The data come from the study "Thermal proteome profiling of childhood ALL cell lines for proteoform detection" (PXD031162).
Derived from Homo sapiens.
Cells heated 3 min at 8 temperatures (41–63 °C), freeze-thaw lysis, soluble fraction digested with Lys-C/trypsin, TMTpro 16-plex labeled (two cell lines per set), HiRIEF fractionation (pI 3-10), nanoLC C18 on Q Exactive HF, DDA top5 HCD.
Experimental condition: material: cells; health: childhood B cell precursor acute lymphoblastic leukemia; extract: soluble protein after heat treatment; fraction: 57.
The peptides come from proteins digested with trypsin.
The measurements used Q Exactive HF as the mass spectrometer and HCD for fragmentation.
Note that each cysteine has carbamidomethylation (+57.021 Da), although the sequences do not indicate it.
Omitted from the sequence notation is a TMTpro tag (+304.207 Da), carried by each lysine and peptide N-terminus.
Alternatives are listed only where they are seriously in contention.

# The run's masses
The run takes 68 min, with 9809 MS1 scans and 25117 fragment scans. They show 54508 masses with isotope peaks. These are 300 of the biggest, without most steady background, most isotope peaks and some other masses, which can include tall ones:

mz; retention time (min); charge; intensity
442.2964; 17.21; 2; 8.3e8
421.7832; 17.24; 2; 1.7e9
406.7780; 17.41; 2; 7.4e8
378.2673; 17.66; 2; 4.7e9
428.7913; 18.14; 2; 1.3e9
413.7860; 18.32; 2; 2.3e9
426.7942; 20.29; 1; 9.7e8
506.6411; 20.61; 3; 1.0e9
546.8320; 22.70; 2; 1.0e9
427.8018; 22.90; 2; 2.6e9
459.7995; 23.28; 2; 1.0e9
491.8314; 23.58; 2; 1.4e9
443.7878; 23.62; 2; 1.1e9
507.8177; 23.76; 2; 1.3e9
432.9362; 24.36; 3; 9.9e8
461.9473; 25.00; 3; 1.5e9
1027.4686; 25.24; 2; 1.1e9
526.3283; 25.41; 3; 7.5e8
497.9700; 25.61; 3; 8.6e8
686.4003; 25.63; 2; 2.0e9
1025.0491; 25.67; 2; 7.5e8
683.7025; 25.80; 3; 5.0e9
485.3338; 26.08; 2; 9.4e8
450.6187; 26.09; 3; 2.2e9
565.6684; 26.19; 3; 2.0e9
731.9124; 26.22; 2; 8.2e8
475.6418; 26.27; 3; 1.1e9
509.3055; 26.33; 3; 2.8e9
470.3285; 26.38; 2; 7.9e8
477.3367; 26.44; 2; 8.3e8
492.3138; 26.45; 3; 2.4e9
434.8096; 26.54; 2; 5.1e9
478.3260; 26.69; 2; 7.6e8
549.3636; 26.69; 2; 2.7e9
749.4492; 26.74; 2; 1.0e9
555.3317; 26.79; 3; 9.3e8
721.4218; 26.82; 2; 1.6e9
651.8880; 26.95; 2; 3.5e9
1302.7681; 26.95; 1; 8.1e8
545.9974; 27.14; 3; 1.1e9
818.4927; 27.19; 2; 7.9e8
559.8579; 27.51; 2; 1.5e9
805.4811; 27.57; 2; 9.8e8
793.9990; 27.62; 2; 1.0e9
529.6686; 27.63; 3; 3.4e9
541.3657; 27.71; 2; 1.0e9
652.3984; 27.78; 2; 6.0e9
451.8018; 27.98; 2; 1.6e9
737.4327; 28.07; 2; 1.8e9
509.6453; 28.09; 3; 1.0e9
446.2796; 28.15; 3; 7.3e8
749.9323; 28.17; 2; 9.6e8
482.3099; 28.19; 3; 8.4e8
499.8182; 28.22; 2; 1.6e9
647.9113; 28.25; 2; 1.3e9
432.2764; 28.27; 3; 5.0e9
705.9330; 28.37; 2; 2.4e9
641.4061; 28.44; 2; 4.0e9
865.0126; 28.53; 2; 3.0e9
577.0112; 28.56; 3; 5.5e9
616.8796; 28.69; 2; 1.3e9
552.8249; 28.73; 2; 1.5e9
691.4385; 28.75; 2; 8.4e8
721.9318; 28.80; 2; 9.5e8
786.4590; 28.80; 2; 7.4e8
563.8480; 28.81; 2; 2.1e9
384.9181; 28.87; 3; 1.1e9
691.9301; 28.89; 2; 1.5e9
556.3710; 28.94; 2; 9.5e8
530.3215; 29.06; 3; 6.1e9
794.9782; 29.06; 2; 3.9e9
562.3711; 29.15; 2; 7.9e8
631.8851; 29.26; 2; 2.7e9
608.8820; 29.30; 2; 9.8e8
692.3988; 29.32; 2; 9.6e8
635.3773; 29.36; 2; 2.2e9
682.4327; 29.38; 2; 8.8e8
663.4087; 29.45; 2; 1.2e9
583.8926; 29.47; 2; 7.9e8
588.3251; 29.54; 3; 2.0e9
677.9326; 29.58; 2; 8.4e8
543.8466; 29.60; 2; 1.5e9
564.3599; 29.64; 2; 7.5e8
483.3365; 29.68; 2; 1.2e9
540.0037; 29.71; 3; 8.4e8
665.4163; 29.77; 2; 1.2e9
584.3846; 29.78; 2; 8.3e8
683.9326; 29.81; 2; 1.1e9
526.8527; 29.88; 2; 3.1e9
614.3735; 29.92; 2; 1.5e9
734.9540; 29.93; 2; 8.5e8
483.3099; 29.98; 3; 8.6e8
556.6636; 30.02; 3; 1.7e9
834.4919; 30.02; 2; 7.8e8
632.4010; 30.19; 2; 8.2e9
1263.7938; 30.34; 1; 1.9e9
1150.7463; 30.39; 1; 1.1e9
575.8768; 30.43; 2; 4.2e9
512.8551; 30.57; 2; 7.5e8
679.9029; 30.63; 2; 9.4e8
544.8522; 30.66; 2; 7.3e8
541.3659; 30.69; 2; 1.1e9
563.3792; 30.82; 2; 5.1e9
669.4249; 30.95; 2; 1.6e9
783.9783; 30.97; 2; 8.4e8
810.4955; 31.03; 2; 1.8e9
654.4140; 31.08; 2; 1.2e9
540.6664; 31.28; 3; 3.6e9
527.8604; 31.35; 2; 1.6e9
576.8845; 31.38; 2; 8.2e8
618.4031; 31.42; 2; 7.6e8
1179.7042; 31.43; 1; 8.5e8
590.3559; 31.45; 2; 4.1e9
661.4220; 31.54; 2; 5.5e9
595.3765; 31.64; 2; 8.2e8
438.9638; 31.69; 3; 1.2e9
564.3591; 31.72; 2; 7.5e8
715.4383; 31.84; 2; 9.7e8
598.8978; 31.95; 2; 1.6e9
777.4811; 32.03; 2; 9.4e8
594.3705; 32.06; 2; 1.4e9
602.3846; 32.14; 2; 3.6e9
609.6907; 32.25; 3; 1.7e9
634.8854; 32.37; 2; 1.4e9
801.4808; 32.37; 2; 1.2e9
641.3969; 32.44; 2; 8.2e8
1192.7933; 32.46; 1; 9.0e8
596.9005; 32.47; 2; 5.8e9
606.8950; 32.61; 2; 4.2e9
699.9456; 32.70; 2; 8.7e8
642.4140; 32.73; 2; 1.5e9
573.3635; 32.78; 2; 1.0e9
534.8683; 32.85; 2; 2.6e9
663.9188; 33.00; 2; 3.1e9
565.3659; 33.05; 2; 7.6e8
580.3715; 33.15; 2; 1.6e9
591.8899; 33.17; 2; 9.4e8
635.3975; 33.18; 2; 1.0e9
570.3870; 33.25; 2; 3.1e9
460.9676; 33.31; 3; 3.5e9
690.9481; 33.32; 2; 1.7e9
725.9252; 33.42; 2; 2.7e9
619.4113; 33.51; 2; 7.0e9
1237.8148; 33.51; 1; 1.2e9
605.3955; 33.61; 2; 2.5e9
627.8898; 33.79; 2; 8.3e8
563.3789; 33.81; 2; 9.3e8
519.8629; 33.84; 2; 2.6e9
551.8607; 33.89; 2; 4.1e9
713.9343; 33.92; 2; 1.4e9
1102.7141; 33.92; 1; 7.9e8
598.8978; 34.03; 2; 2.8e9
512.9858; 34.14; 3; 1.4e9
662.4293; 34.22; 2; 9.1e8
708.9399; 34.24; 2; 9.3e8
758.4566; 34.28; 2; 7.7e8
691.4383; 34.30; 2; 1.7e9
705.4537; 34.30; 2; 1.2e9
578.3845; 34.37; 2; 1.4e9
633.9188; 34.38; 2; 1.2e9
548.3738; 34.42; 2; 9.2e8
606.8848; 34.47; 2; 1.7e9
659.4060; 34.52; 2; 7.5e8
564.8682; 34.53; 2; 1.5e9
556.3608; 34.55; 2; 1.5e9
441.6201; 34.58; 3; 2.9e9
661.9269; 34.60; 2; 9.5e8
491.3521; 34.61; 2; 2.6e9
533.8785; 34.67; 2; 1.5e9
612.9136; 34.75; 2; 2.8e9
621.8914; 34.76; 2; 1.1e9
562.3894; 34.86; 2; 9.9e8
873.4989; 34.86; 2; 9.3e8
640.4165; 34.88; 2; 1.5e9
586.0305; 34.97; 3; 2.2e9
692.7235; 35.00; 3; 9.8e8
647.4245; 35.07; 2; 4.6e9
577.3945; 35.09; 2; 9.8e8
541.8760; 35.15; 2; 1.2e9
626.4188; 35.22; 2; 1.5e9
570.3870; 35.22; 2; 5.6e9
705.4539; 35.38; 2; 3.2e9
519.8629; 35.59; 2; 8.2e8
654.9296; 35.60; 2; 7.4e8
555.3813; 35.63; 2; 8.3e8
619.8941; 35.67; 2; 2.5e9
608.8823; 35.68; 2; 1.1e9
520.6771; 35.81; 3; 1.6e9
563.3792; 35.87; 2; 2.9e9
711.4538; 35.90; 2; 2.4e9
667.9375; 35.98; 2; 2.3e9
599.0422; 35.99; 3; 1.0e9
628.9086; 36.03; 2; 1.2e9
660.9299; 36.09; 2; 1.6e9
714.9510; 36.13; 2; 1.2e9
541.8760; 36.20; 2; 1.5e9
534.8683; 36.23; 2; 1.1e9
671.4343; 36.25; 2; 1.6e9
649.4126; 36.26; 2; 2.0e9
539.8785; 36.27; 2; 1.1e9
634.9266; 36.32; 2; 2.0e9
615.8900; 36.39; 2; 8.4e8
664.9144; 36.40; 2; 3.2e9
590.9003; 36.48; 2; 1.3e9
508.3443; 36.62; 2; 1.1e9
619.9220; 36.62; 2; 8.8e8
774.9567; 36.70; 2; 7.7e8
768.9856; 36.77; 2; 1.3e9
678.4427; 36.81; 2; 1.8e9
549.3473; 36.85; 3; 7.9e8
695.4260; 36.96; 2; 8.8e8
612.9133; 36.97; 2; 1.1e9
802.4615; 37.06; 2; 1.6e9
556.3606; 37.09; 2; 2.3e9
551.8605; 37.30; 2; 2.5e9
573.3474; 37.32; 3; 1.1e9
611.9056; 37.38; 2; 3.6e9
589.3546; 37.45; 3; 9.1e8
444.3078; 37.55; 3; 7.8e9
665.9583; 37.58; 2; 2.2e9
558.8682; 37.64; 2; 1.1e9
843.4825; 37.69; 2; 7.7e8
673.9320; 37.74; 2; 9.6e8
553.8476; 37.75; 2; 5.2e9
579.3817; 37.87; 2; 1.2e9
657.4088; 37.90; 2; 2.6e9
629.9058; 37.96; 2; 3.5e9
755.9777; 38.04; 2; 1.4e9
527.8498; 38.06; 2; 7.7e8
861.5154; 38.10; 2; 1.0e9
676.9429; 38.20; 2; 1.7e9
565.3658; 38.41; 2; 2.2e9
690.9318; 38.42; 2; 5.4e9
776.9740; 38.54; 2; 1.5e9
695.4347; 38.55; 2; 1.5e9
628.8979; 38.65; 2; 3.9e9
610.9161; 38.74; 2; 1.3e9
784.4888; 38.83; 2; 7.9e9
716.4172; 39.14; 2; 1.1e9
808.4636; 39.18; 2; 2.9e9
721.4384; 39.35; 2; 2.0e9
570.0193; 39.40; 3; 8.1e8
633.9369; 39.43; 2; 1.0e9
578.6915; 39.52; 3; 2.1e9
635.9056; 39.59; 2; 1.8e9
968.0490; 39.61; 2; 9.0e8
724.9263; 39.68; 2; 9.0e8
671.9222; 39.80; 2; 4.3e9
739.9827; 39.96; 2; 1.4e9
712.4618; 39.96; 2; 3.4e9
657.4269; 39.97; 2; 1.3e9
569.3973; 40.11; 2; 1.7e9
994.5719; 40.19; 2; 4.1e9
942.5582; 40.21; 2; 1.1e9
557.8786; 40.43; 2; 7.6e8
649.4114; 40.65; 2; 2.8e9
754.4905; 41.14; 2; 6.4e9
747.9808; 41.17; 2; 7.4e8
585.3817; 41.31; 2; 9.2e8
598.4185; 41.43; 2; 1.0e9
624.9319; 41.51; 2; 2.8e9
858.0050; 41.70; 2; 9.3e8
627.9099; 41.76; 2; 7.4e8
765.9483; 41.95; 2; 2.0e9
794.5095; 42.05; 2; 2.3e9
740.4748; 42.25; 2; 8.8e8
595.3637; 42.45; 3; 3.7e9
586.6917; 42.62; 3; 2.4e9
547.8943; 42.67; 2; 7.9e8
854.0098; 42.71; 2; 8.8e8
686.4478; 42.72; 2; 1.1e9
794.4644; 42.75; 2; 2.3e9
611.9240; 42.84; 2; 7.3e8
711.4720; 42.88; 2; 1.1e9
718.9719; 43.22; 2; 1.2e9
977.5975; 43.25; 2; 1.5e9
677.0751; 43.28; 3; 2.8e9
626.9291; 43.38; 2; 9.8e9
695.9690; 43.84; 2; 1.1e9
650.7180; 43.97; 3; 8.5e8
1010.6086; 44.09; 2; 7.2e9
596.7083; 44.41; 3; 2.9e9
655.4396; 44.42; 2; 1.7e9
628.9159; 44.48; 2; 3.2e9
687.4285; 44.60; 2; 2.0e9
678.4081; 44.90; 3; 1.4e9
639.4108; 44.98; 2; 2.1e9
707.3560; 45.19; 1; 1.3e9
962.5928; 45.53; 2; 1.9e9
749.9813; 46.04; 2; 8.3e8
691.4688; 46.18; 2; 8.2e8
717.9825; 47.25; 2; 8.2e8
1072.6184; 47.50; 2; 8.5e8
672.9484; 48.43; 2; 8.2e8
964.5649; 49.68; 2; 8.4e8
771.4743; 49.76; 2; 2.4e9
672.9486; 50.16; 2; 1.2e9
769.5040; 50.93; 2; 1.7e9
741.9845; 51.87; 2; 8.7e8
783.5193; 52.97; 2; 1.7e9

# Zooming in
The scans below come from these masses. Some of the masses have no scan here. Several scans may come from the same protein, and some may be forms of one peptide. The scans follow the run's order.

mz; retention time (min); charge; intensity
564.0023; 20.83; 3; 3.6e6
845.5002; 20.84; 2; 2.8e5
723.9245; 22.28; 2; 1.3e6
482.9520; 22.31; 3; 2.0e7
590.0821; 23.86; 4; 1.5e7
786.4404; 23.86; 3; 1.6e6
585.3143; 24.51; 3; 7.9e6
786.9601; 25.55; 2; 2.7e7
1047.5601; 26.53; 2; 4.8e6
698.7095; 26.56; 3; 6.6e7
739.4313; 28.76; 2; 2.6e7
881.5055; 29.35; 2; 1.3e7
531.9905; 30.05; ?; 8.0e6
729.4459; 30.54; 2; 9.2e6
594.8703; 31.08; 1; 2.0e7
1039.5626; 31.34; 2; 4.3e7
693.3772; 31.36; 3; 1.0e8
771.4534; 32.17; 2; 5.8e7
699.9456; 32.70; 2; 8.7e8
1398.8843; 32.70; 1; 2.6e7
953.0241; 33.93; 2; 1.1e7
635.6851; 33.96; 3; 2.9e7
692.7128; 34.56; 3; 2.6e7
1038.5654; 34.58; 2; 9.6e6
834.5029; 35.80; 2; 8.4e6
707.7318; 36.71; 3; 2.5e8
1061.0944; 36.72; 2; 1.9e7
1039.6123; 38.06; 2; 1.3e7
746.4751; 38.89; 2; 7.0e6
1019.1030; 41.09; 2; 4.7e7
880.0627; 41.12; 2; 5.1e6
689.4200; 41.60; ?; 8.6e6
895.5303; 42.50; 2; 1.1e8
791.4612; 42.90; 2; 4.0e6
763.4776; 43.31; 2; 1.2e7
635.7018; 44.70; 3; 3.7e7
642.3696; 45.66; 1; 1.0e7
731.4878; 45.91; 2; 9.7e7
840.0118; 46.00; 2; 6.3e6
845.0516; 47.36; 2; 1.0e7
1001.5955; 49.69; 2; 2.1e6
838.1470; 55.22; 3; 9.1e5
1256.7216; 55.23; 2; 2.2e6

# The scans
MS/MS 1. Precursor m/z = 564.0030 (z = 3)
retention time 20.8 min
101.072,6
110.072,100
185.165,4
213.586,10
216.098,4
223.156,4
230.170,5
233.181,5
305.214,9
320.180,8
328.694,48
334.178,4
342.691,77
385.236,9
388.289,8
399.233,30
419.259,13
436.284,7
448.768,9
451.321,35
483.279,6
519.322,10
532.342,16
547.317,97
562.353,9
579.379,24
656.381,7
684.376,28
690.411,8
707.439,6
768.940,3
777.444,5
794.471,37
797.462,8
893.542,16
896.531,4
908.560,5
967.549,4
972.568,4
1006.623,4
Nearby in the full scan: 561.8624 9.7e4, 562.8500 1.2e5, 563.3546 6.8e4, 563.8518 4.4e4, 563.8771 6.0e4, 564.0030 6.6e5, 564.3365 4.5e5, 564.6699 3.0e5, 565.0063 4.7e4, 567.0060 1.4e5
Possible sequences:
- NQHLVSQQK (confidence 0.99)
Source protein: Nucleoprotein TPR (TPR, P12270)
Peaks accounted for:
101.07: imm. Q
110.07: imm. H
216.10: int. SQ
305.21: intact tag
334.18: b3-NH3 2+
342.69: b3 2+
399.23: b4 2+
419.26: b1
448.77: b5 2+
451.32: y1
483.28: b6-H2O 2+
519.32: a2
547.32: b2
562.35: y2-NH3
579.38: y2
656.38: a3
684.38: b3
690.41: y3-NH3
707.44: y3
777.44: y4-NH3
794.47: y4
797.46: b4
893.54: y5
896.53: b5
1006.62: y6

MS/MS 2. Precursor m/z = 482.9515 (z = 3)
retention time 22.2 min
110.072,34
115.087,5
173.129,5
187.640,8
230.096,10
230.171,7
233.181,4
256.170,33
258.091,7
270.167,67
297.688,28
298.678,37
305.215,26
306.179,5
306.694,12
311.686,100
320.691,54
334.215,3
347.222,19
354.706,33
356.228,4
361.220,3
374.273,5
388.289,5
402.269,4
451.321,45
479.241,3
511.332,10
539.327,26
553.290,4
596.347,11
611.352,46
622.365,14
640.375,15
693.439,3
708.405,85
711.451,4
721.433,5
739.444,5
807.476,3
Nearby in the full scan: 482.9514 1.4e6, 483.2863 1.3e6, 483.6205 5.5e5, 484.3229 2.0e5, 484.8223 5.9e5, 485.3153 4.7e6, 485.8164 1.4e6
Possible sequences:
- PHTVPCK (confidence 0.99)
Source protein: Small ribosomal subunit protein uS5 (RPS2, P15880)
Peaks accounted for:
110.07: imm. H
230.10: int. PC-CO
258.09: int. PC
270.17: b2 2+
305.22: intact tag
306.18: y2 2+
311.69: b3-H2O 2+
320.69: b3 2+
354.71: y3 2+
361.22: b4-H2O 2+
374.27: a1
402.27: b1
451.32: y1
511.33: a2
539.33: b2
611.35: y2
622.37: b3-H2O
640.38: b3
708.41: y3
711.45: a4
721.43: b4-H2O
739.44: b4
807.48: y4

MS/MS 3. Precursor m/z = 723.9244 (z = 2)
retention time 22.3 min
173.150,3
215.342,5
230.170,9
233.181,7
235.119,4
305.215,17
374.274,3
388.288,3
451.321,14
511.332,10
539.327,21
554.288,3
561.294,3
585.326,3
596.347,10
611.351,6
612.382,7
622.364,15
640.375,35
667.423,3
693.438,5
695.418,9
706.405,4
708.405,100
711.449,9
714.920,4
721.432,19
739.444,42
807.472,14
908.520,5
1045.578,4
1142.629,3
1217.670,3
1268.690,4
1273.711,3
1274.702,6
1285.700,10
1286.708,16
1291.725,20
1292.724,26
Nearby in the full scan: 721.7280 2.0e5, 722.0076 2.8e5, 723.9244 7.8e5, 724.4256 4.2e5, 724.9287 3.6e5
Same neutral mass as scan 2, at another charge and at about the same time. Shared peaks include scan 2's b2, b3, b4, y1, y2, y3 and y4.
Possible sequences:
- PHTVPCK (confidence 0.99)
Source protein: Small ribosomal subunit protein uS5 (RPS2, P15880)
Peaks accounted for:
305.22: intact tag
374.27: a1
451.32: y1
511.33: a2
539.33: b2
611.35: y2
612.38: a3
622.36: b3-H2O
640.38: b3
708.41: y3
711.45: a4
714.92: parent-H2O 2+
721.43: b4-H2O
739.44: b4
807.47: y4
908.52: y5
1045.58: y6

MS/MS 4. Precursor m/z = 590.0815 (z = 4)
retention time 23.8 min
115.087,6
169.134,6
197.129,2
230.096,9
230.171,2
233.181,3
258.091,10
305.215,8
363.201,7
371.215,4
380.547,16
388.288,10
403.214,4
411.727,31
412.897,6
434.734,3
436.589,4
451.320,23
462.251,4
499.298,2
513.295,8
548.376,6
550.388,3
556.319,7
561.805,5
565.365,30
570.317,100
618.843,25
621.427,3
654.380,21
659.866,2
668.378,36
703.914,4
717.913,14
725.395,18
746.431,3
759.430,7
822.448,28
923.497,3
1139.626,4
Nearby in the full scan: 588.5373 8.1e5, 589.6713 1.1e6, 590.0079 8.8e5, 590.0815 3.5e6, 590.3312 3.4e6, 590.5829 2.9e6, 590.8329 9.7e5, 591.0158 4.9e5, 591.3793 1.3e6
Possible sequences:
- RELHGQNPVVTPCNK (confidence 0.99)
Source protein: Cleavage and polyadenylation specificity factor subunit 6 (CPSF6, Q16630)
Peaks accounted for:
169.13: int. PV-CO
197.13: int. PV
230.10: int. PC-CO
258.09: int. PC
305.22: intact tag
363.20: y3 2+
380.55: b7 3+
403.21: y4-NH3 2+
411.73: y4 2+
412.90: b8 3+
451.32: y1
462.25: y5 2+
513.30: b6 2+
561.81: b7-NH3 2+
565.37: y2
570.32: b7 2+
618.84: b8 2+
659.87: b9-NH3 2+
668.38: b9 2+
717.91: b10 2+
725.40: y3
759.43: b11-H2O 2+
822.45: y4
923.50: y5
1139.63: b7

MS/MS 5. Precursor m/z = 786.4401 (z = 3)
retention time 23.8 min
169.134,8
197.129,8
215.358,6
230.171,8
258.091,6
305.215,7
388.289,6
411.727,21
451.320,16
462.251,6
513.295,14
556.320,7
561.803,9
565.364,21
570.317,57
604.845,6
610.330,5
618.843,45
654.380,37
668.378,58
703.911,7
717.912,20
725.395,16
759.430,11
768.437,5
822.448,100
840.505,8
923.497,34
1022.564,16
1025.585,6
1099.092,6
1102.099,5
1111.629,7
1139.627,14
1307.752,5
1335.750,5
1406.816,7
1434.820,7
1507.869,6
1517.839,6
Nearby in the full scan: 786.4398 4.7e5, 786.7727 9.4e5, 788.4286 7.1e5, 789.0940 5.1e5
The same neutral mass as scan 4, in a different charge state and at about the same time. Shared peaks include scan 4's b10 2+, y1, y2, y3, y4, y4 2+, y5 and y5 2+.
Possible sequences:
- RELHGQNPVVTPCNK (confidence 0.99)
Source protein: Cleavage and polyadenylation specificity factor subunit 6 (CPSF6, Q16630)
Peaks accounted for:
169.13: int. PV-CO
197.13: int. PV
258.09: int. PC
305.22: intact tag
411.73: y4 2+
451.32: y1
462.25: y5 2+
513.30: b6 2+
561.80: b7-NH3 2+
565.36: y2
570.32: b7 2+
610.33: b8-NH3 2+
618.84: b8 2+
668.38: b9 2+
717.91: b10 2+
725.40: y3
759.43: b11-H2O 2+
768.44: b11 2+
822.45: y4
840.51: b4
923.50: y5
1022.56: y6
1025.59: b6
1111.63: a7
1139.63: b7
1307.75: a9
1335.75: b9
1406.82: a10
1434.82: b10

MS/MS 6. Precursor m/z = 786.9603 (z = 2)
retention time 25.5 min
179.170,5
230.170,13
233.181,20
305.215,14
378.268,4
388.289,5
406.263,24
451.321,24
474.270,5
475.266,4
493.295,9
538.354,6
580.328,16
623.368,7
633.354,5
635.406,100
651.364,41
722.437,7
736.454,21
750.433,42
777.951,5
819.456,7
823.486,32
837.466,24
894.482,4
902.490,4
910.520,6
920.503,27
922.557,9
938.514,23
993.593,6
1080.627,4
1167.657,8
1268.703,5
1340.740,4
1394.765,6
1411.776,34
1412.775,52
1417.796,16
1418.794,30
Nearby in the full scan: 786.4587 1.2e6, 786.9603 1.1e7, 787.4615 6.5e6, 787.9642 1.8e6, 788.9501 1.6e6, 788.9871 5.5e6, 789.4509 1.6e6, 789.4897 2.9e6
Possible sequences:
- TSSAVSTPSK (confidence 0.99)
Source protein: RNA-binding protein 27 (RBM27, Q9P2N5)
Peaks accounted for:
305.22: intact tag
378.27: a1
406.26: b1
451.32: y1
493.30: b2
538.35: y2
580.33: b3
623.37: a4
633.35: b4-H2O
635.41: y3
651.36: b4
722.44: a5
736.45: y4
750.43: b5
777.95: parent-H2O 2+
819.46: b6-H2O
823.49: y5
837.47: b6
910.52: a7
920.50: b7-H2O
922.56: y6
938.51: b7
993.59: y7
1080.63: y8
1167.66: y9

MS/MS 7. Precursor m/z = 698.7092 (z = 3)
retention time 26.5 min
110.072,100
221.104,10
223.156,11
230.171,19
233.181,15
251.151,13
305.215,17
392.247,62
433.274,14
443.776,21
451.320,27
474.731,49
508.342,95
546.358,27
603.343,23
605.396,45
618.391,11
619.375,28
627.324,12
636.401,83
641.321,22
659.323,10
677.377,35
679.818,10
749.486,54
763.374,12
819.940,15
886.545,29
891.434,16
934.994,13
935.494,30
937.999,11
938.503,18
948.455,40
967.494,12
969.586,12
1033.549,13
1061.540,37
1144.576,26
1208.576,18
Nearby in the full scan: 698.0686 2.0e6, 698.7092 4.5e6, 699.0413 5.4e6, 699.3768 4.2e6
Possible sequences:
- SPNCQGLM(ox)HLQGK (confidence 0.99)
Source protein: WD repeat-containing protein 82 (WDR82, Q6UXN9)
Peaks accounted for:
110.07: imm. H
223.16: int. HL-CO
251.15: int. HL
305.22: intact tag
392.25: b1
443.78: y5 2+
451.32: y1
508.34: y2
603.34: b3
618.39: y3-H2O
619.38: y3-NH3
636.40: y3
677.38: parent-CH4SO 3+
749.49: y4
763.37: b4
886.55: y5
891.43: b5
948.46: b6
969.59: y6-CH4SO
1033.55: a7
1061.54: b7
1144.58: b8-CH4SO
1208.58: b8

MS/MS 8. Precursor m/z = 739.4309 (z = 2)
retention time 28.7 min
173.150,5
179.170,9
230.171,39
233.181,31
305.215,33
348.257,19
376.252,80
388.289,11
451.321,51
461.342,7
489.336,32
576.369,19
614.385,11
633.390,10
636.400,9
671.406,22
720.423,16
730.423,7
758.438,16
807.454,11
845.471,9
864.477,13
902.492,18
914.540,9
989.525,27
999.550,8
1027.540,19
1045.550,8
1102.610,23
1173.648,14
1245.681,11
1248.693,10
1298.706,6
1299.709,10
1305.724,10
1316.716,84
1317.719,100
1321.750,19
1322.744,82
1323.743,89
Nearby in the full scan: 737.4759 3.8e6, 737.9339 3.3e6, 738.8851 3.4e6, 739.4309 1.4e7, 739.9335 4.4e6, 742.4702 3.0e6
Possible sequences:
- ALSGSSGYK (confidence 0.99)
Source protein: Transcription initiation factor IIE subunit beta (GTF2E2, P29084)
Peaks accounted for:
305.22: intact tag
348.26: a1
376.25: b1
451.32: y1
461.34: a2
489.34: b2
576.37: b3
614.39: y2
633.39: b4
671.41: y3
720.42: b5
730.42: parent-H2O 2+
758.44: y4
807.45: b6
845.47: y5
864.48: b7
902.49: y6
989.53: y7
999.55: a8
1027.54: b8
1102.61: y8

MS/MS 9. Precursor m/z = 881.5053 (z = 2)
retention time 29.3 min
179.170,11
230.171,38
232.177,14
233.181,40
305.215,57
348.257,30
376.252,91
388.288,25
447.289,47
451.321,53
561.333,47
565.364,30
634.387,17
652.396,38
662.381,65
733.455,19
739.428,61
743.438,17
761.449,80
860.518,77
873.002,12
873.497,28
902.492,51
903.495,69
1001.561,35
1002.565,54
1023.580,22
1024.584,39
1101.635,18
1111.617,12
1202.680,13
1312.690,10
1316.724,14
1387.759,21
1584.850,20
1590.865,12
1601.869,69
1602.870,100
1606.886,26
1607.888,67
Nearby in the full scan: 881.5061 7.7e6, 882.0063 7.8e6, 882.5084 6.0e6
Possible sequences:
- AANTVVYSSNK (confidence 0.99)
Source protein: WD repeat-containing protein 82 (WDR82, Q6UXN9)
Peaks accounted for:
305.22: intact tag
348.26: a1
376.25: b1
447.29: b2
451.32: y1
561.33: b3
565.36: y2
634.39: y3-H2O
652.40: y3
662.38: b4
733.46: a5
739.43: y4
743.44: b5-H2O
761.45: b5
860.52: b6
902.49: y5
1001.56: y6
1023.58: b7

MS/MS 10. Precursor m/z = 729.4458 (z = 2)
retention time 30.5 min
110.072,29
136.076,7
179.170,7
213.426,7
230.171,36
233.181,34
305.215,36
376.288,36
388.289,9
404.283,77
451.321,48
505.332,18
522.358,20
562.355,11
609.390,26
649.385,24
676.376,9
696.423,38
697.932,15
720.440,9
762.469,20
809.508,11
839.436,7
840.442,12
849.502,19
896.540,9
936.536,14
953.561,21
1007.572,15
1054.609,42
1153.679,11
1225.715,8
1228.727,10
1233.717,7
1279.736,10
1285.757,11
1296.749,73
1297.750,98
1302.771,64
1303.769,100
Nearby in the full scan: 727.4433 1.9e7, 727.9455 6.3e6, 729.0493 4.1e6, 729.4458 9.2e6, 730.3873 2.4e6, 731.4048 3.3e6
Possible sequences:
- VTGSLSSAK (confidence 0.99)
Source protein: Flap endonuclease 1 (FEN1, P39748)
Peaks accounted for:
305.22: intact tag
376.29: a1
404.28: b1
451.32: y1
505.33: b2
522.36: y2
562.36: b3
609.39: y3
649.39: b4
696.42: y4
720.44: parent-H2O 2+
762.47: b5
809.51: y5
849.50: b6
896.54: y6
936.54: b7
953.56: y7
1007.57: b8
1054.61: y8

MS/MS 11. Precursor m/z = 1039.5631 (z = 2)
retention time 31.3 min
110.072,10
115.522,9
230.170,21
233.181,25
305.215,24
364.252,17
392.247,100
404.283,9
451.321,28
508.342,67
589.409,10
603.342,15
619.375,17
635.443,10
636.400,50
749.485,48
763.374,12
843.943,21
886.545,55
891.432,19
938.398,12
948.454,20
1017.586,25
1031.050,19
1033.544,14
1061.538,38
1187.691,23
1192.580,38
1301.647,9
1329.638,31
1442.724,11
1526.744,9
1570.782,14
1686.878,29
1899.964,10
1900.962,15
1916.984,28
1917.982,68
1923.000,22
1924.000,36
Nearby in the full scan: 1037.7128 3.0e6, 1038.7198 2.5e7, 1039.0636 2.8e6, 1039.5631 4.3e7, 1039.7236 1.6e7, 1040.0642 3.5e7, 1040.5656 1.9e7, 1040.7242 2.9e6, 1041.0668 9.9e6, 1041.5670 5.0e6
Compared with scan 7, this peptide measures about 15.99 Da lighter. Shared peaks include scan 7's b5, b6, b7, y1, y2, y3, y4 and y5. Moved by the same mass: scan 7's b8 to 1192.58.
Possible sequences:
- SPNCQGLMHLQGK (confidence 0.99)
Source protein: WD repeat-containing protein 82 (WDR82, Q6UXN9)
Peaks accounted for:
110.07: imm. H
305.22: intact tag
364.25: a1
392.25: b1
451.32: y1
508.34: y2
603.34: b3
619.38: y3-NH3
636.40: y3
749.49: y4
763.37: b4
843.94: y12 2+
886.55: y5
891.43: b5
948.45: b6
1017.59: y6
1031.05: parent-NH3 2+
1033.54: a7
1061.54: b7
1187.69: y8
1192.58: b8
1301.65: a9
1329.64: b9
1442.72: b10
1570.78: b11
1686.88: y12

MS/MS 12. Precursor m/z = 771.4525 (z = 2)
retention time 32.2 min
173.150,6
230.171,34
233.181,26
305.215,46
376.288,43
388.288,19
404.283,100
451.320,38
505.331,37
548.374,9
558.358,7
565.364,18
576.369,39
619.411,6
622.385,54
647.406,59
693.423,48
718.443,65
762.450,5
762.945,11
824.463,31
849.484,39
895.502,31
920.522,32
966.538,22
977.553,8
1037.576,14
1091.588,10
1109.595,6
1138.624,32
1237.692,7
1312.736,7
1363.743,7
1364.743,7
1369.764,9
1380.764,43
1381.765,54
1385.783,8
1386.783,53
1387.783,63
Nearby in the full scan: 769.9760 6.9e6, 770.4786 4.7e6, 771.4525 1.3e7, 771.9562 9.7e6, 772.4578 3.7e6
Possible sequences:
- VTAAAMAGNK (confidence 0.99)
Source protein: Nucleoprotein TPR (TPR, P12270)
Peaks accounted for:
305.22: intact tag
376.29: a1
404.28: b1
451.32: y1
505.33: b2
548.37: a3
558.36: b3-H2O
565.36: y2
576.37: b3
619.41: a4
622.39: y3
647.41: b4
693.42: y4
718.44: b5
762.45: parent-H2O 2+
762.95: parent-NH3 2+
824.46: y5
849.48: b6
895.50: y6
920.52: b7
966.54: y7
1037.58: y8
1091.59: b9
1138.62: y9

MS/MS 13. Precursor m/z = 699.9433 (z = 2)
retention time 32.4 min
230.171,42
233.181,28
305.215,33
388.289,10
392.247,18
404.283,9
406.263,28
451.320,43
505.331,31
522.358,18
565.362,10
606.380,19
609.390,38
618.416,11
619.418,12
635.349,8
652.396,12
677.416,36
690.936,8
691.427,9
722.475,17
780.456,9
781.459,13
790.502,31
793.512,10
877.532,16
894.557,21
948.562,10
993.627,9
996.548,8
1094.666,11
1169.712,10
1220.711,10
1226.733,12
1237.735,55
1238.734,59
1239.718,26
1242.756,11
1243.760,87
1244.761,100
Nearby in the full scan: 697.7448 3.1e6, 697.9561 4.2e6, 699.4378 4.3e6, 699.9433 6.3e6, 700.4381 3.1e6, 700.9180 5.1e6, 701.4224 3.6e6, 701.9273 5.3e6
Possible sequences:
- TVTAISAK (confidence 0.99)
Source protein: Fanconi anemia group D2 protein (FANCD2, Q9BXW9)
Peaks accounted for:
305.22: intact tag
406.26: b1
451.32: y1
505.33: b2
522.36: y2
606.38: b3
609.39: y3
677.42: b4
690.94: parent-H2O 2+
691.43: parent-NH3 2+
722.48: y4
790.50: b5
793.51: y5
877.53: b6
894.56: y6
948.56: b7
993.63: y7

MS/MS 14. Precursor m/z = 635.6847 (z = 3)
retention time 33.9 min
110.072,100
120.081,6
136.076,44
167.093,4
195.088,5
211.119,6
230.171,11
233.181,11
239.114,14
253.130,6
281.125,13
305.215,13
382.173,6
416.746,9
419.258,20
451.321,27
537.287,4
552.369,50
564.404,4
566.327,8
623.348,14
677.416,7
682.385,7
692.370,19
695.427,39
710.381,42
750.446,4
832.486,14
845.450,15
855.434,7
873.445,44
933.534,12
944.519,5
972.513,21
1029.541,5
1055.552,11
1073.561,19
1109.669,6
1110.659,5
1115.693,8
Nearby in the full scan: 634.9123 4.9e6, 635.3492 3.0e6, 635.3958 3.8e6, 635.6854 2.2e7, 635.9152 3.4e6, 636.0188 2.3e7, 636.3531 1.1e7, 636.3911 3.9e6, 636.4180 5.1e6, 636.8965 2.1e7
Possible sequences:
- NFGSYVTHE(me)TK (confidence 0.90)
Source protein: Dynein light chain 1, cytoplasmic (DYNLL1, P63167) (or a close relative)
Peaks accounted for:
110.07: imm. H
120.08: imm. F
136.08: imm. Y
211.12: int. TH-CO
239.11: int. TH
253.13: int. HE(me)-CO
281.13: int. HE(me)
305.22: intact tag
382.17: int. THE(me)
416.75: y4 2+
419.26: b1
451.32: y1
552.37: y2
566.33: b2
623.35: b3
677.42: y3-H2O
682.39: a4
692.37: b4-H2O
695.43: y3
710.38: b4
832.49: y4
845.45: a5
855.43: b5-H2O
873.45: b5
933.53: y5
944.52: a6
972.51: b6
1055.55: b7-H2O
1073.56: b7

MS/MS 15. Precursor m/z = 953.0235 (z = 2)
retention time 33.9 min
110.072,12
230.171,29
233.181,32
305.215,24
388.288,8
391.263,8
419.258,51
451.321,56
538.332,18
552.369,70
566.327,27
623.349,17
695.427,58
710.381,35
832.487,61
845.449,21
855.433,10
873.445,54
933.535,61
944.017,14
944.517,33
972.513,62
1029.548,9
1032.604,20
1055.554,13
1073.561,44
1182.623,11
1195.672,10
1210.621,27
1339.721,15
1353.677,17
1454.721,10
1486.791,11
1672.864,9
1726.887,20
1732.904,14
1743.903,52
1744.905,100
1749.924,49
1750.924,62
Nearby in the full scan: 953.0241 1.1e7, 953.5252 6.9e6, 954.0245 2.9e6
The same neutral mass as scan 14, in a different charge state and at about the same time. The peaks in common include that scan's b5, b6, b7, y1, y2, y3, y4 and y5.
Possible sequences:
- NFGSYVTHE(me)TK (confidence 0.90)
Source protein: Dynein light chain 1, cytoplasmic (DYNLL1, P63167) (or a close relative)
Peaks accounted for:
110.07: imm. H
305.22: intact tag
391.26: a1
419.26: b1
451.32: y1
538.33: a2
552.37: y2
566.33: b2
623.35: b3
695.43: y3
710.38: b4
832.49: y4
845.45: a5
855.43: b5-H2O
873.45: b5
933.54: y5
944.02: parent-H2O 2+
944.52: parent-NH3 2+
972.51: b6
1032.60: y6
1055.55: b7-H2O
1073.56: b7
1182.62: a8
1195.67: y7
1210.62: b8
1339.72: y9
1353.68: b9
1454.72: b10
1486.79: y10

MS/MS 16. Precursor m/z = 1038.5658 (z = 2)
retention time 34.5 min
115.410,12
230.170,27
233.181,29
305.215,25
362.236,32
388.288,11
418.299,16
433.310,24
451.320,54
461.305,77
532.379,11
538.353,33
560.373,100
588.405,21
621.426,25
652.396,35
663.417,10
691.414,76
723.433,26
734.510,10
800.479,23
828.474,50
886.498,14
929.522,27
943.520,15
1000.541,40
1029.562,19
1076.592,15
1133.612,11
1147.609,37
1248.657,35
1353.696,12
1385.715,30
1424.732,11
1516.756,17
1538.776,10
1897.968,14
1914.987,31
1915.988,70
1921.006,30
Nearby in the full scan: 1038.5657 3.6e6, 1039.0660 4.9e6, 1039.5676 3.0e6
Possible sequences:
- GVVMHTFGGYANSK (confidence 0.99)
Source protein: WD repeat-containing protein 82 (WDR82, Q6UXN9)
Peaks accounted for:
305.22: intact tag
362.24: b1
433.31: a2
451.32: y1
461.31: b2
532.38: a3
538.35: y2
560.37: b3
652.40: y3
663.42: a4
691.41: b4
723.43: y4
800.48: a5
828.47: b5
886.50: y5
929.52: b6
943.52: y6
1000.54: y7
1029.56: parent-H2O 2+
1076.59: b7
1133.61: b8
1147.61: y8
1248.66: y9
1353.70: b10
1385.72: y10
1424.73: b11
1516.76: y11
1538.78: b12

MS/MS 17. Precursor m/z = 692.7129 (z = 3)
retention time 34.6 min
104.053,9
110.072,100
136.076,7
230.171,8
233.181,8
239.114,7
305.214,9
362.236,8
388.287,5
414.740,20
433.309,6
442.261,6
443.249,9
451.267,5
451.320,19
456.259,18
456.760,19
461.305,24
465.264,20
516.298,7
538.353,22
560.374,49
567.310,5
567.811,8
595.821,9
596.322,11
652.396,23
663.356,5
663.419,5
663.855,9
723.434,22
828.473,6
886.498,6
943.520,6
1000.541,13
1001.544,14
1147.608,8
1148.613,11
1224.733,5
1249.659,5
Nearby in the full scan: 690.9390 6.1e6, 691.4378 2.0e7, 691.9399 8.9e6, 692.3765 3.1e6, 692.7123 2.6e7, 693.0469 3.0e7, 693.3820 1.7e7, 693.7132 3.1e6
The same neutral mass as scan 16, in a different charge state and at about the same time. Recurring here: scan 16's y1, y2, y3, y4, y5, y6, y7 and y8.
Possible sequences:
- GVVMHTFGGYANSK (confidence 0.99)
Source protein: WD repeat-containing protein 82 (WDR82, Q6UXN9)
Peaks accounted for:
104.05: imm. M
110.07: imm. H
136.08: imm. Y
239.11: int. HT
305.21: intact tag
362.24: b1
414.74: b5 2+
433.31: a2
451.32: y1
456.26: b6-H2O 2+
456.76: b6-H2O 2+ isotope
461.31: b2
465.26: b6 2+
538.35: y2
560.37: b3
567.31: b8 2+
595.82: b9 2+
596.32: b9 2+ isotope
652.40: y3
723.43: y4
828.47: b5
886.50: y5
943.52: y6
1000.54: y7
1001.54: y7 isotope
1147.61: y8

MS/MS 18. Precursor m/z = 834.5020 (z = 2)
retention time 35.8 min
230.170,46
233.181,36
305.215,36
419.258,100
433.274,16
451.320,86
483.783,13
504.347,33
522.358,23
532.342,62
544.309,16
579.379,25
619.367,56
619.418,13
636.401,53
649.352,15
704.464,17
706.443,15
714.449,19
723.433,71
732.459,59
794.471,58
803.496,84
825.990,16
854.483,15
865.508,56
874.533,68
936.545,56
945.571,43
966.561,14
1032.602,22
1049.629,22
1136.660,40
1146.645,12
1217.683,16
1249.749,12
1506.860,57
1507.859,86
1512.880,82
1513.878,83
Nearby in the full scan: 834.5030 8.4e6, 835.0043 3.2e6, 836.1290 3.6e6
Possible sequences:
- NISLAAASGGAK (confidence 0.99)
Source protein: Cytoplasmic dynein 1 heavy chain 1 (DYNC1H1, Q14204)
Peaks accounted for:
305.22: intact tag
419.26: b1
451.32: y1
504.35: a2
522.36: y2
532.34: b2
579.38: y3
636.40: y4
704.46: a4
714.45: b4-H2O
723.43: y5
732.46: b4
794.47: y6
803.50: b5
825.99: parent-NH3 2+
865.51: y7
874.53: b6
936.55: y8
945.57: b7
1032.60: b8
1049.63: y9
1136.66: y10
1146.65: b10
1217.68: b11
1249.75: y11

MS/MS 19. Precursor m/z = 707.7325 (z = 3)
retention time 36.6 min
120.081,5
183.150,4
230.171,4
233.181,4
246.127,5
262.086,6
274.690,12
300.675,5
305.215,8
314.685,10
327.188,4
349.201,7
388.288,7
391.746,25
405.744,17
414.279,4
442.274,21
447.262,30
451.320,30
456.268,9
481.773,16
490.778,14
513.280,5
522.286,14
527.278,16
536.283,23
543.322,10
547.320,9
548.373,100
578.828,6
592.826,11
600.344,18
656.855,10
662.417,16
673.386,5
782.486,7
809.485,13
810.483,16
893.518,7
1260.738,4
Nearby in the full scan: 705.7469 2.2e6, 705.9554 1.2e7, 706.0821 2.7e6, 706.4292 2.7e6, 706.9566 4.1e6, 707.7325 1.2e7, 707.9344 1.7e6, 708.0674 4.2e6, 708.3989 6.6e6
Possible sequences:
- HTGPITCLQFNPK (confidence 0.99)
Source protein: WD repeat-containing protein 82 (WDR82, Q6UXN9)
Peaks accounted for:
120.08: imm. F
262.09: int. TC
274.69: y2 2+
300.68: b3 2+
305.22: intact tag
349.20: b4 2+
405.74: b5 2+
414.28: a1
442.27: b1
447.26: b6-H2O 2+
451.32: y1
456.27: b6 2+
527.28: b7-H2O 2+
536.28: b7 2+
543.32: b2
548.37: y2
592.83: b8 2+
600.34: b3
656.86: b9 2+
662.42: y3
782.49: a5
809.49: y4
810.48: b5
893.52: b6-H2O

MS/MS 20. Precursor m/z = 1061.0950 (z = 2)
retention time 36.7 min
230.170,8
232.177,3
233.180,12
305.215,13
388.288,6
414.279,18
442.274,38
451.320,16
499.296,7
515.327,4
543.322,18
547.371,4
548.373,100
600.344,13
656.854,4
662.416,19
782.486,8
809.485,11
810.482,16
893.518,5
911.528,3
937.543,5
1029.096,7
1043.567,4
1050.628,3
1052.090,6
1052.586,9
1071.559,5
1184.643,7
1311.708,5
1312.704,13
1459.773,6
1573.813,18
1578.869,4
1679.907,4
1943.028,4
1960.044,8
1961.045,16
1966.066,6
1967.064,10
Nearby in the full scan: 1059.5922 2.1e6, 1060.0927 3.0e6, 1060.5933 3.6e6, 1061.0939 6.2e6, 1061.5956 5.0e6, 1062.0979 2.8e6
Same neutral mass as scan 19, in a different charge state and at about the same time. Shared peaks include scan 19's b2, b3, b5, b9 2+, y1, y2, y3 and y4.
Possible sequences:
- HTGPITCLQFNPK (confidence 0.99)
Source protein: WD repeat-containing protein 82 (WDR82, Q6UXN9)
Peaks accounted for:
305.22: intact tag
414.28: a1
442.27: b1
451.32: y1
515.33: a2
543.32: b2
548.37: y2
600.34: b3
656.85: b9 2+
662.42: y3
782.49: a5
809.49: y4
810.48: b5
893.52: b6-H2O
911.53: b6
937.54: y5
1043.57: a7
1050.63: y6
1052.09: parent-H2O 2+
1052.59: parent-NH3 2+
1071.56: b7
1184.64: b8
1311.71: y8
1312.70: b9
1459.77: b10
1573.81: b11
1578.87: y11
1679.91: y12

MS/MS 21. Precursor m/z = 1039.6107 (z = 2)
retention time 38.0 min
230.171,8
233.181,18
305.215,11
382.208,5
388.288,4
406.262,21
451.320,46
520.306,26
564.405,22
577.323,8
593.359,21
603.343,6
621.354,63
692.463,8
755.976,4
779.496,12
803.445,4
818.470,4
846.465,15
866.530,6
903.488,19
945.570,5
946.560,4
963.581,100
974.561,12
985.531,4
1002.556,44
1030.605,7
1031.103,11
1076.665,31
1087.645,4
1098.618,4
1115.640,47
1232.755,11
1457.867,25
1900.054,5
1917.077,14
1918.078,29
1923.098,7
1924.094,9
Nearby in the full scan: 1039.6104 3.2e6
Possible sequences:
- TNTPQGVLPSSQLK (confidence 0.99)
Source protein: Cyclin-dependent kinase 13 (CDK13, Q14004)
Peaks accounted for:
305.22: intact tag
382.21: int. PQGV
406.26: b1
451.32: y1
520.31: b2
564.41: y2
593.36: a3
603.34: b3-H2O
621.35: b3
692.46: y3
779.50: y4
818.47: a5
846.47: b5
866.53: y5
903.49: b6
945.57: y6-H2O
946.56: y6-NH3
963.58: y6
974.56: a7
985.53: b7-NH3
1002.56: b7
1030.61: parent-H2O 2+
1031.10: parent-NH3 2+
1076.67: y7
1087.65: a8
1098.62: b8-NH3
1115.64: b8
1232.76: y9
1457.87: y11

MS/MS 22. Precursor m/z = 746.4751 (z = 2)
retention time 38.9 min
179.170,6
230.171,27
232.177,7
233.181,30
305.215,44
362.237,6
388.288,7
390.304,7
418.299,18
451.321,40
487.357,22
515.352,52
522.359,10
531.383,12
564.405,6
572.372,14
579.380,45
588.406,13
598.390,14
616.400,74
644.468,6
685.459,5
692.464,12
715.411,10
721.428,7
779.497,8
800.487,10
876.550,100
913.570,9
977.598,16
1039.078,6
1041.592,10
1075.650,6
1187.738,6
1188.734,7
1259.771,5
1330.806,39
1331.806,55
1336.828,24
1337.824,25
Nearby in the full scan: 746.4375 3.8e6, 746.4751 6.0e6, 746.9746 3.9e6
Possible sequences:
- PLTPSIGAK (confidence 0.99)
Source protein: Cyclin-dependent kinase 13 (CDK13, Q14004)
Peaks accounted for:
305.22: intact tag
451.32: y1
487.36: a2
515.35: b2
522.36: y2
579.38: y3
588.41: a3
598.39: b3-H2O
616.40: b3
692.46: y4
779.50: y5
800.49: b5
876.55: y6
913.57: b6
977.60: y7

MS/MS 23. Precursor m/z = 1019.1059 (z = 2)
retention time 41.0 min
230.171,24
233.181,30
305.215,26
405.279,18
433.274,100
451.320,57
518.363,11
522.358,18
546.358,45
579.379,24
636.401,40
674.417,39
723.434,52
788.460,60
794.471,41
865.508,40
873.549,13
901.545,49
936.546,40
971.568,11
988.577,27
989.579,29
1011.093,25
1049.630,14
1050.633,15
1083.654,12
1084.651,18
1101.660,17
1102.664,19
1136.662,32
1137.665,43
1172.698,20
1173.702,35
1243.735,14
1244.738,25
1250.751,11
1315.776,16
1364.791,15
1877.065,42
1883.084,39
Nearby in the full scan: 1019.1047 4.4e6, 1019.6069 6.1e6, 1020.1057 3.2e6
Relative to scan 18, the neutral mass is about 369.21 Da heavier. Recurring here: that scan's y3, y4, y5, y6, y7, y8, y9 and y10. Shifted by that mass: scan 18's b1 to 788.46 (b4 here), b2 to 901.55 (b5 here), b4 to 1101.66 (b7 here), b5 to 1172.70 (b8 here), b6 to 1243.74 (b9 here).
Possible sequences:
- QLQNISLAAASGGAK (confidence 0.99)
Source protein: Cytoplasmic dynein 1 heavy chain 1 (DYNC1H1, Q14204)
Peaks accounted for:
305.22: intact tag
405.28: a1
433.27: b1
451.32: y1
518.36: a2
522.36: y2
546.36: b2
579.38: y3
636.40: y4
674.42: b3
723.43: y5
788.46: b4
794.47: y6
865.51: y7
873.55: a5
901.55: b5
936.55: y8
988.58: b6
989.58: b6 isotope
1049.63: y9
1050.63: y9 isotope
1083.65: b7-H2O
1101.66: b7
1102.66: b7 isotope
1136.66: y10
1137.67: y10 isotope
1172.70: b8
1243.74: b9

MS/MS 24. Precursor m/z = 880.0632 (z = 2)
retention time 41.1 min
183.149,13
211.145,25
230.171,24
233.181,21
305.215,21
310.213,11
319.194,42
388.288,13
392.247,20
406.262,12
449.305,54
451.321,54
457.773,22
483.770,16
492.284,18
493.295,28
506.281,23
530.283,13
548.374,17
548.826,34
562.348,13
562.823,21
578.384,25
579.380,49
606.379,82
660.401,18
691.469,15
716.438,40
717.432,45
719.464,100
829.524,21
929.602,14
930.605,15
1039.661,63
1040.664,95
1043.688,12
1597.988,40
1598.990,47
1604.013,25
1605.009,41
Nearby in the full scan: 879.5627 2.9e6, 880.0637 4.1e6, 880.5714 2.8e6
Possible sequences:
- STLIPILHQK isolated at M+1 (confidence 0.99)
Source protein: Sister chromatid cohesion protein PDS5 homolog A (PDS5A, Q29RF7)
Peaks accounted for:
183.15: int. IP-CO
211.15: int. IP
305.22: intact tag
392.25: b1
451.32: y1
493.30: b2
562.35: y2-NH3
578.38: a3
579.38: y2
606.38: b3
691.47: a4
716.44: y3
719.46: b4
829.52: y4
929.60: b6
930.61: b6 isotope
1039.66: y6
1040.66: y6 isotope

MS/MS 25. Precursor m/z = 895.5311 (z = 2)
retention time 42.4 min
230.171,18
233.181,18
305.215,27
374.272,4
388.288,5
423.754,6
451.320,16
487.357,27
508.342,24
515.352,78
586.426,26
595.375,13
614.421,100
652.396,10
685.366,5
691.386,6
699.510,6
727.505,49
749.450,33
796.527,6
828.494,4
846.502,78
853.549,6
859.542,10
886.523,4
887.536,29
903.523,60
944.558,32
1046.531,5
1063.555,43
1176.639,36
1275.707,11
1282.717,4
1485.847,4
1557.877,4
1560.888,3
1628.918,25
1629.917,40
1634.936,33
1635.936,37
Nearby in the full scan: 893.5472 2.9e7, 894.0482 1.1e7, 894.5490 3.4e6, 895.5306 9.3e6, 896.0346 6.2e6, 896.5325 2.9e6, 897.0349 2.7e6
Possible sequences:
- PLVLCGPPGSGK (confidence 0.99)
Source protein: Cytoplasmic dynein 1 heavy chain 1 (DYNC1H1, Q14204)
Peaks accounted for:
305.22: intact tag
374.27: a1
423.75: y6 2+
451.32: y1
487.36: a2
508.34: y2
515.35: b2
586.43: a3
595.38: y3
614.42: b3
652.40: y4
699.51: a4
727.51: b4
749.45: y5
828.49: y6-H2O
846.50: y6
859.54: a5
886.52: parent-H2O 2+
887.54: b5
903.52: y7
944.56: b6
1046.53: y8-NH3
1063.56: y8
1176.64: y9
1275.71: y10
1282.72: b10

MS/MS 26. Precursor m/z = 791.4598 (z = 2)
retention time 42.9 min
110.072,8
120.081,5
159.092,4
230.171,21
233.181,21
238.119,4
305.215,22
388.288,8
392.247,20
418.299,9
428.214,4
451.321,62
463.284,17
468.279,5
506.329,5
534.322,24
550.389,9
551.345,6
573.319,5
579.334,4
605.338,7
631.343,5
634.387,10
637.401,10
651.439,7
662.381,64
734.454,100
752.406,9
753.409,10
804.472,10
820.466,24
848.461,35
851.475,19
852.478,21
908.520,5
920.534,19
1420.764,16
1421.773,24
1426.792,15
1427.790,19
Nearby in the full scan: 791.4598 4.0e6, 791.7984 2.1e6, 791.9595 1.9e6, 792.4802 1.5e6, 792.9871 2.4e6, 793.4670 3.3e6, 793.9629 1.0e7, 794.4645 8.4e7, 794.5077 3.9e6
Possible sequences:
- SAAQWPWK (confidence 0.99)
Source protein: Protein O-glucosyltransferase 1 (POGLUT1, Q8NBL1)
Peaks accounted for:
159.09: imm. W
305.22: intact tag
392.25: b1
451.32: y1
463.28: b2
506.33: a3
534.32: b3
634.39: a4
637.40: y2
662.38: b4
734.45: y3
820.47: a5
848.46: b5
920.53: y4

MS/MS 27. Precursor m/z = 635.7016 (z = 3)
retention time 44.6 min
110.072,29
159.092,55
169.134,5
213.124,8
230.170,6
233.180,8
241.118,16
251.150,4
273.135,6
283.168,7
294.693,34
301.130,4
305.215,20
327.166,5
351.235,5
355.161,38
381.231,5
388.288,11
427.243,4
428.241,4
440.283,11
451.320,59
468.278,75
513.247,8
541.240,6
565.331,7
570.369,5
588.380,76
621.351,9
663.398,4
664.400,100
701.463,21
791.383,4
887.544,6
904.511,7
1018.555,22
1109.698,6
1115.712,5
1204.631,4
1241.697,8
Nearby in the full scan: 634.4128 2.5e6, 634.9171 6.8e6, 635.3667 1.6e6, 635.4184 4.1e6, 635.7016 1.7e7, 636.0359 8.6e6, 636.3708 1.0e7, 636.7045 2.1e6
Possible sequences:
- YPVPE(me)NWLHK (confidence 0.90)
Source protein: Flap endonuclease 1 (FEN1, P39748)
Peaks accounted for:
110.07: imm. H
159.09: imm. W
213.12: int. PE(me)-CO
241.12: int. PE(me)
251.15: int. LH
273.14: int. NW-CO
294.69: y2 2+
301.13: int. NW
305.22: intact tag
351.24: y3 2+
355.16: int. PE(me)N
440.28: a1
451.32: y1
468.28: b1
541.24: int. PE(me)NW
565.33: b2
570.37: y2-H2O
588.38: y2
621.35: y7 2+
664.40: b3
701.46: y3
791.38: int. PE(me)NWLH
887.54: y4
904.51: b5
1018.56: b6
1204.63: b7
1241.70: y7

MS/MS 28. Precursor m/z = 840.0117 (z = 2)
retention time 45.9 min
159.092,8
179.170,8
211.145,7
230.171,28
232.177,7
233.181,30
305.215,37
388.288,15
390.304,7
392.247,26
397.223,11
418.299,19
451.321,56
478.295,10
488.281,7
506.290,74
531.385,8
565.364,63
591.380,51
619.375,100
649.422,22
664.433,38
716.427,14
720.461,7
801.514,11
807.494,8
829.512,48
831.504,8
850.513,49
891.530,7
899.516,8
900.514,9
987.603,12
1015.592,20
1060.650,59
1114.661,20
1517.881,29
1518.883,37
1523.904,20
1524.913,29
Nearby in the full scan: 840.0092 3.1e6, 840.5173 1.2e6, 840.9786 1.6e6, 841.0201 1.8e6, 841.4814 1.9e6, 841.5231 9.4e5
Possible sequences:
- SNLPIWVNK (confidence 0.99)
Source protein: Cytoplasmic dynein 1 heavy chain 1 (DYNC1H1, Q14204)
Peaks accounted for:
159.09: imm. W
211.15: int. LP
305.22: intact tag
392.25: b1
397.22: int. PIW
451.32: y1
478.30: a2
488.28: b2-H2O
506.29: b2
565.36: y2
591.38: a3
619.38: b3
664.43: y3
716.43: b4
801.51: a5
829.51: b5
831.50: parent-NH3 2+
850.51: y4
987.60: a6
1015.59: b6
1060.65: y6
1114.66: b7

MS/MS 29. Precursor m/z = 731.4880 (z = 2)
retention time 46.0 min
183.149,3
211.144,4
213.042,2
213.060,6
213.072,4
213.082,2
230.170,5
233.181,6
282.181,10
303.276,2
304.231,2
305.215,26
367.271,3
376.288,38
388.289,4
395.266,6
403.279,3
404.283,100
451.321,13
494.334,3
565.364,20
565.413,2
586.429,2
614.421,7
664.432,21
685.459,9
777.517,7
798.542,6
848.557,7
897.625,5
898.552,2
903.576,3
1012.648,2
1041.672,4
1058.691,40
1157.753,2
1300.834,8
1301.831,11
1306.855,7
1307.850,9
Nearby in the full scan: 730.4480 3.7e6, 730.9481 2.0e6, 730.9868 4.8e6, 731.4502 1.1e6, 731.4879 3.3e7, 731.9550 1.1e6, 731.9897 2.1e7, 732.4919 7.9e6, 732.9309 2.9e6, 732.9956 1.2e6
Possible sequences:
- VPLAIVNK (confidence 0.99)
Source protein: Cytoplasmic dynein 1 heavy chain 1 (DYNC1H1, Q14204)
Peaks accounted for:
183.15: int. PL-CO
211.14: int. PL
282.18: int. PLA
305.22: intact tag
376.29: a1
395.27: int. PLAI
404.28: b1
451.32: y1
494.33: int. PLAIV
565.36: y2
586.43: a3
614.42: b3
664.43: y3
685.46: b4
777.52: y4
798.54: b5
848.56: y5
1041.67: y7-NH3
1058.69: y7

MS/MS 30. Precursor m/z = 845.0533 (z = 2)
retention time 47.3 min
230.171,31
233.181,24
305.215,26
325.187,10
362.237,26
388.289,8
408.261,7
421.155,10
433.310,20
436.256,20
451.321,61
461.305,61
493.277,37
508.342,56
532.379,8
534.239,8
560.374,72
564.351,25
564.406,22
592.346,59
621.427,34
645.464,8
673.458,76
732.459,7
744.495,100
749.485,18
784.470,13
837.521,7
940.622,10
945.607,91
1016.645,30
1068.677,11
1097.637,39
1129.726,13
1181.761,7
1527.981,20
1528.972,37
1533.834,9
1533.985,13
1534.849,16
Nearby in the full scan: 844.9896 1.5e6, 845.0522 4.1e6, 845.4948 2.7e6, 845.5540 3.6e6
Possible sequences:
- GVVLAPVQLGK (confidence 0.99)
Source protein: Cytoplasmic dynein 1 heavy chain 1 (DYNC1H1, Q14204)
Peaks accounted for:
305.22: intact tag
325.19: int. PVQ
362.24: b1
433.31: a2
451.32: y1
461.31: b2
508.34: y2
532.38: a3
560.37: b3
621.43: y3
645.46: a4
673.46: b4
732.46: y4-NH3
744.50: b5
749.49: y4
940.62: b7
945.61: y6
1016.65: y7
1068.68: b8
1129.73: y8
1181.76: b9

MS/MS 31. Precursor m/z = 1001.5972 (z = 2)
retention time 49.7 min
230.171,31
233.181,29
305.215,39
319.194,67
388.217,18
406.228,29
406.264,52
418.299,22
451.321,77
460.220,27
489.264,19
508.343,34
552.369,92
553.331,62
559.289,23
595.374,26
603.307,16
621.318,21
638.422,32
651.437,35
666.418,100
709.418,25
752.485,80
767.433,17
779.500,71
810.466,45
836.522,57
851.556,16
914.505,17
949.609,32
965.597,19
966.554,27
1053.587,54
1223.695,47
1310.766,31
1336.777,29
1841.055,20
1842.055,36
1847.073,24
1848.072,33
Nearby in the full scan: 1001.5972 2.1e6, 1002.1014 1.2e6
Possible sequences:
- TFIIGISGVTNSGK (confidence 0.99)
Source protein: Nicotinamide riboside kinase 1 (NMRK1, Q9NWW6)
Peaks accounted for:
305.22: intact tag
406.26: b1
451.32: y1
508.34: y2
553.33: b2
595.37: y3
638.42: a3
666.42: b3
709.42: y4
779.50: b4
810.47: y5
836.52: b5
949.61: b6
966.55: y7
1053.59: y8
1223.70: y10
1336.78: y11

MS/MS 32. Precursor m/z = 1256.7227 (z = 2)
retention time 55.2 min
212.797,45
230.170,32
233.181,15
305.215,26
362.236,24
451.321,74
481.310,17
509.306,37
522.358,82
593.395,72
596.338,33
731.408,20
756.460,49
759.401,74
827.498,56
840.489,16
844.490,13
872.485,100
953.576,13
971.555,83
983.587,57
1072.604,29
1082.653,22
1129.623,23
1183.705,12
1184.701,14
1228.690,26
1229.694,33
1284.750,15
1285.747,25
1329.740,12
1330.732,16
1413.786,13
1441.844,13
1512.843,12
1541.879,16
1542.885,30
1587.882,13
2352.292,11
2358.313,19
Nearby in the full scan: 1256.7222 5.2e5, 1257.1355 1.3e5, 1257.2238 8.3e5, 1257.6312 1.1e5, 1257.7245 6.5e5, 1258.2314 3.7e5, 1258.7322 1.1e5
Possible sequences:
- GFSYLVTGVTTVGVAYAAK (confidence 0.99)
Source protein: Putative cytochrome b-c1 complex subunit Rieske-like protein 1 (UQCRFS1P1, P0C7P4) (or a close relative)
Peaks accounted for:
305.22: intact tag
362.24: b1
451.32: y1
481.31: a2
509.31: b2
522.36: y2
593.40: y3
596.34: b3
731.41: a4
756.46: y4
759.40: b4
827.50: y5
844.49: a5
872.49: b5
971.56: b6
983.59: y7
1072.60: b7
1082.65: y8
1129.62: b8
1183.71: y9
1184.70: y9 isotope
1228.69: b9
1229.69: b9 isotope
1284.75: y10
1329.74: b10
1330.73: b10 isotope
1541.88: y13

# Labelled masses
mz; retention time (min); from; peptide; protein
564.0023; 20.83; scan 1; NQHLVSQQK; TPR
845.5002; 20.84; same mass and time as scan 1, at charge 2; NQHLVSQQK; TPR
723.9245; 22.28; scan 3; PHTVPCK; RPS2
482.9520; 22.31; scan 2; PHTVPCK; RPS2
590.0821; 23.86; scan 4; RELHGQNPVVTPCNK; CPSF6
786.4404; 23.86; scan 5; RELHGQNPVVTPCNK; CPSF6
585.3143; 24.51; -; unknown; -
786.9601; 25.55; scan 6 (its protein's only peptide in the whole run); TSSAVSTPSK; RBM27 (rests on one peptide)
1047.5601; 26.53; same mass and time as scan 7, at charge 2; SPNCQGLM(ox)HLQGK; WDR82
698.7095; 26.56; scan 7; SPNCQGLM(ox)HLQGK; WDR82
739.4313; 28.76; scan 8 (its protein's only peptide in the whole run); ALSGSSGYK; GTF2E2 (rests on one peptide)
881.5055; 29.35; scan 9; AANTVVYSSNK; WDR82
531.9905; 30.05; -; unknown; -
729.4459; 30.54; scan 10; VTGSLSSAK; FEN1
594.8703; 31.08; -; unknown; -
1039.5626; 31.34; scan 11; SPNCQGLMHLQGK; WDR82
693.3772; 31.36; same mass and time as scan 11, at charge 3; SPNCQGLMHLQGK; WDR82
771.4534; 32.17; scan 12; VTAAAMAGNK; TPR
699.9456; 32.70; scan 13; TVTAISAK; FANCD2
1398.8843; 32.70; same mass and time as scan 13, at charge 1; TVTAISAK; FANCD2
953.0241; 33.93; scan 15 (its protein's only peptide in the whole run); NFGSYVTHE(me)TK; DYNLL1 (or a close relative) (rests on one peptide)
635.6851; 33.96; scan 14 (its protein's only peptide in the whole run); NFGSYVTHE(me)TK; DYNLL1 (or a close relative) (rests on one peptide)
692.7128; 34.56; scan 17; GVVMHTFGGYANSK; WDR82
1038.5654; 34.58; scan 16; GVVMHTFGGYANSK; WDR82
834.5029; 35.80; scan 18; NISLAAASGGAK; DYNC1H1
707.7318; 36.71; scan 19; HTGPITCLQFNPK; WDR82
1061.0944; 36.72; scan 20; HTGPITCLQFNPK; WDR82
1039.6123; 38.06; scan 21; TNTPQGVLPSSQLK; CDK13
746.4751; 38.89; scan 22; PLTPSIGAK; CDK13
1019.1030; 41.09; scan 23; QLQNISLAAASGGAK; DYNC1H1
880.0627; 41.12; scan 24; STLIPILHQK isolated at M+1; PDS5A
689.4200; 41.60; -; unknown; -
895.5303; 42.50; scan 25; PLVLCGPPGSGK; DYNC1H1
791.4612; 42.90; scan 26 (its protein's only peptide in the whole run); SAAQWPWK; POGLUT1 (rests on one peptide)
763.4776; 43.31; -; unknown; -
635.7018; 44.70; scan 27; YPVPE(me)NWLHK; FEN1
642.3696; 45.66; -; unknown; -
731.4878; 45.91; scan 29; VPLAIVNK; DYNC1H1
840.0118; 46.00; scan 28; SNLPIWVNK; DYNC1H1
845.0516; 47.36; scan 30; GVVLAPVQLGK; DYNC1H1
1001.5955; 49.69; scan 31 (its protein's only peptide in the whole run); TFIIGISGVTNSGK; NMRK1 (rests on one peptide)
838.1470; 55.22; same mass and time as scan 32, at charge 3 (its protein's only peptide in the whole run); GFSYLVTGVTTVGVAYAAK; UQCRFS1P1 (or a close relative) (rests on one peptide)
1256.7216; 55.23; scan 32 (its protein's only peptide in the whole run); GFSYLVTGVTTVGVAYAAK; UQCRFS1P1 (or a close relative) (rests on one peptide)

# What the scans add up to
- Scans 1 and 12: 2 peptides of Nucleoprotein TPR (TPR, P12270). These scans cover residues 1339-1347 and 1681-1690 of its 2363 residues.
- Scans 7, 9, 11, 16, 17, 19 and 20: 4 peptides of WD repeat-containing protein 82 (WDR82, Q6UXN9). These scans cover residues 74-84, 138-150, 226-239 and 281-293 of its 313 residues.
- Scans 10 and 27: 2 peptides of Flap endonuclease 1 (FEN1, P39748). These scans cover residues 268-277 and 346-354 of its 380 residues.
- Scans 18, 23, 25, 28, 29 and 30: 6 peptides of Cytoplasmic dynein 1 heavy chain 1 (DYNC1H1, Q14204). These scans cover residues 760-767, 894-902, 2590-2601, 2647-2657 and 4488-4502 of its 4646 residues.
- Scans 21 and 22: 2 peptides of Cyclin-dependent kinase 13 (CDK13, Q14004). These scans cover residues 586-594 and 1056-1069 of its 1512 residues.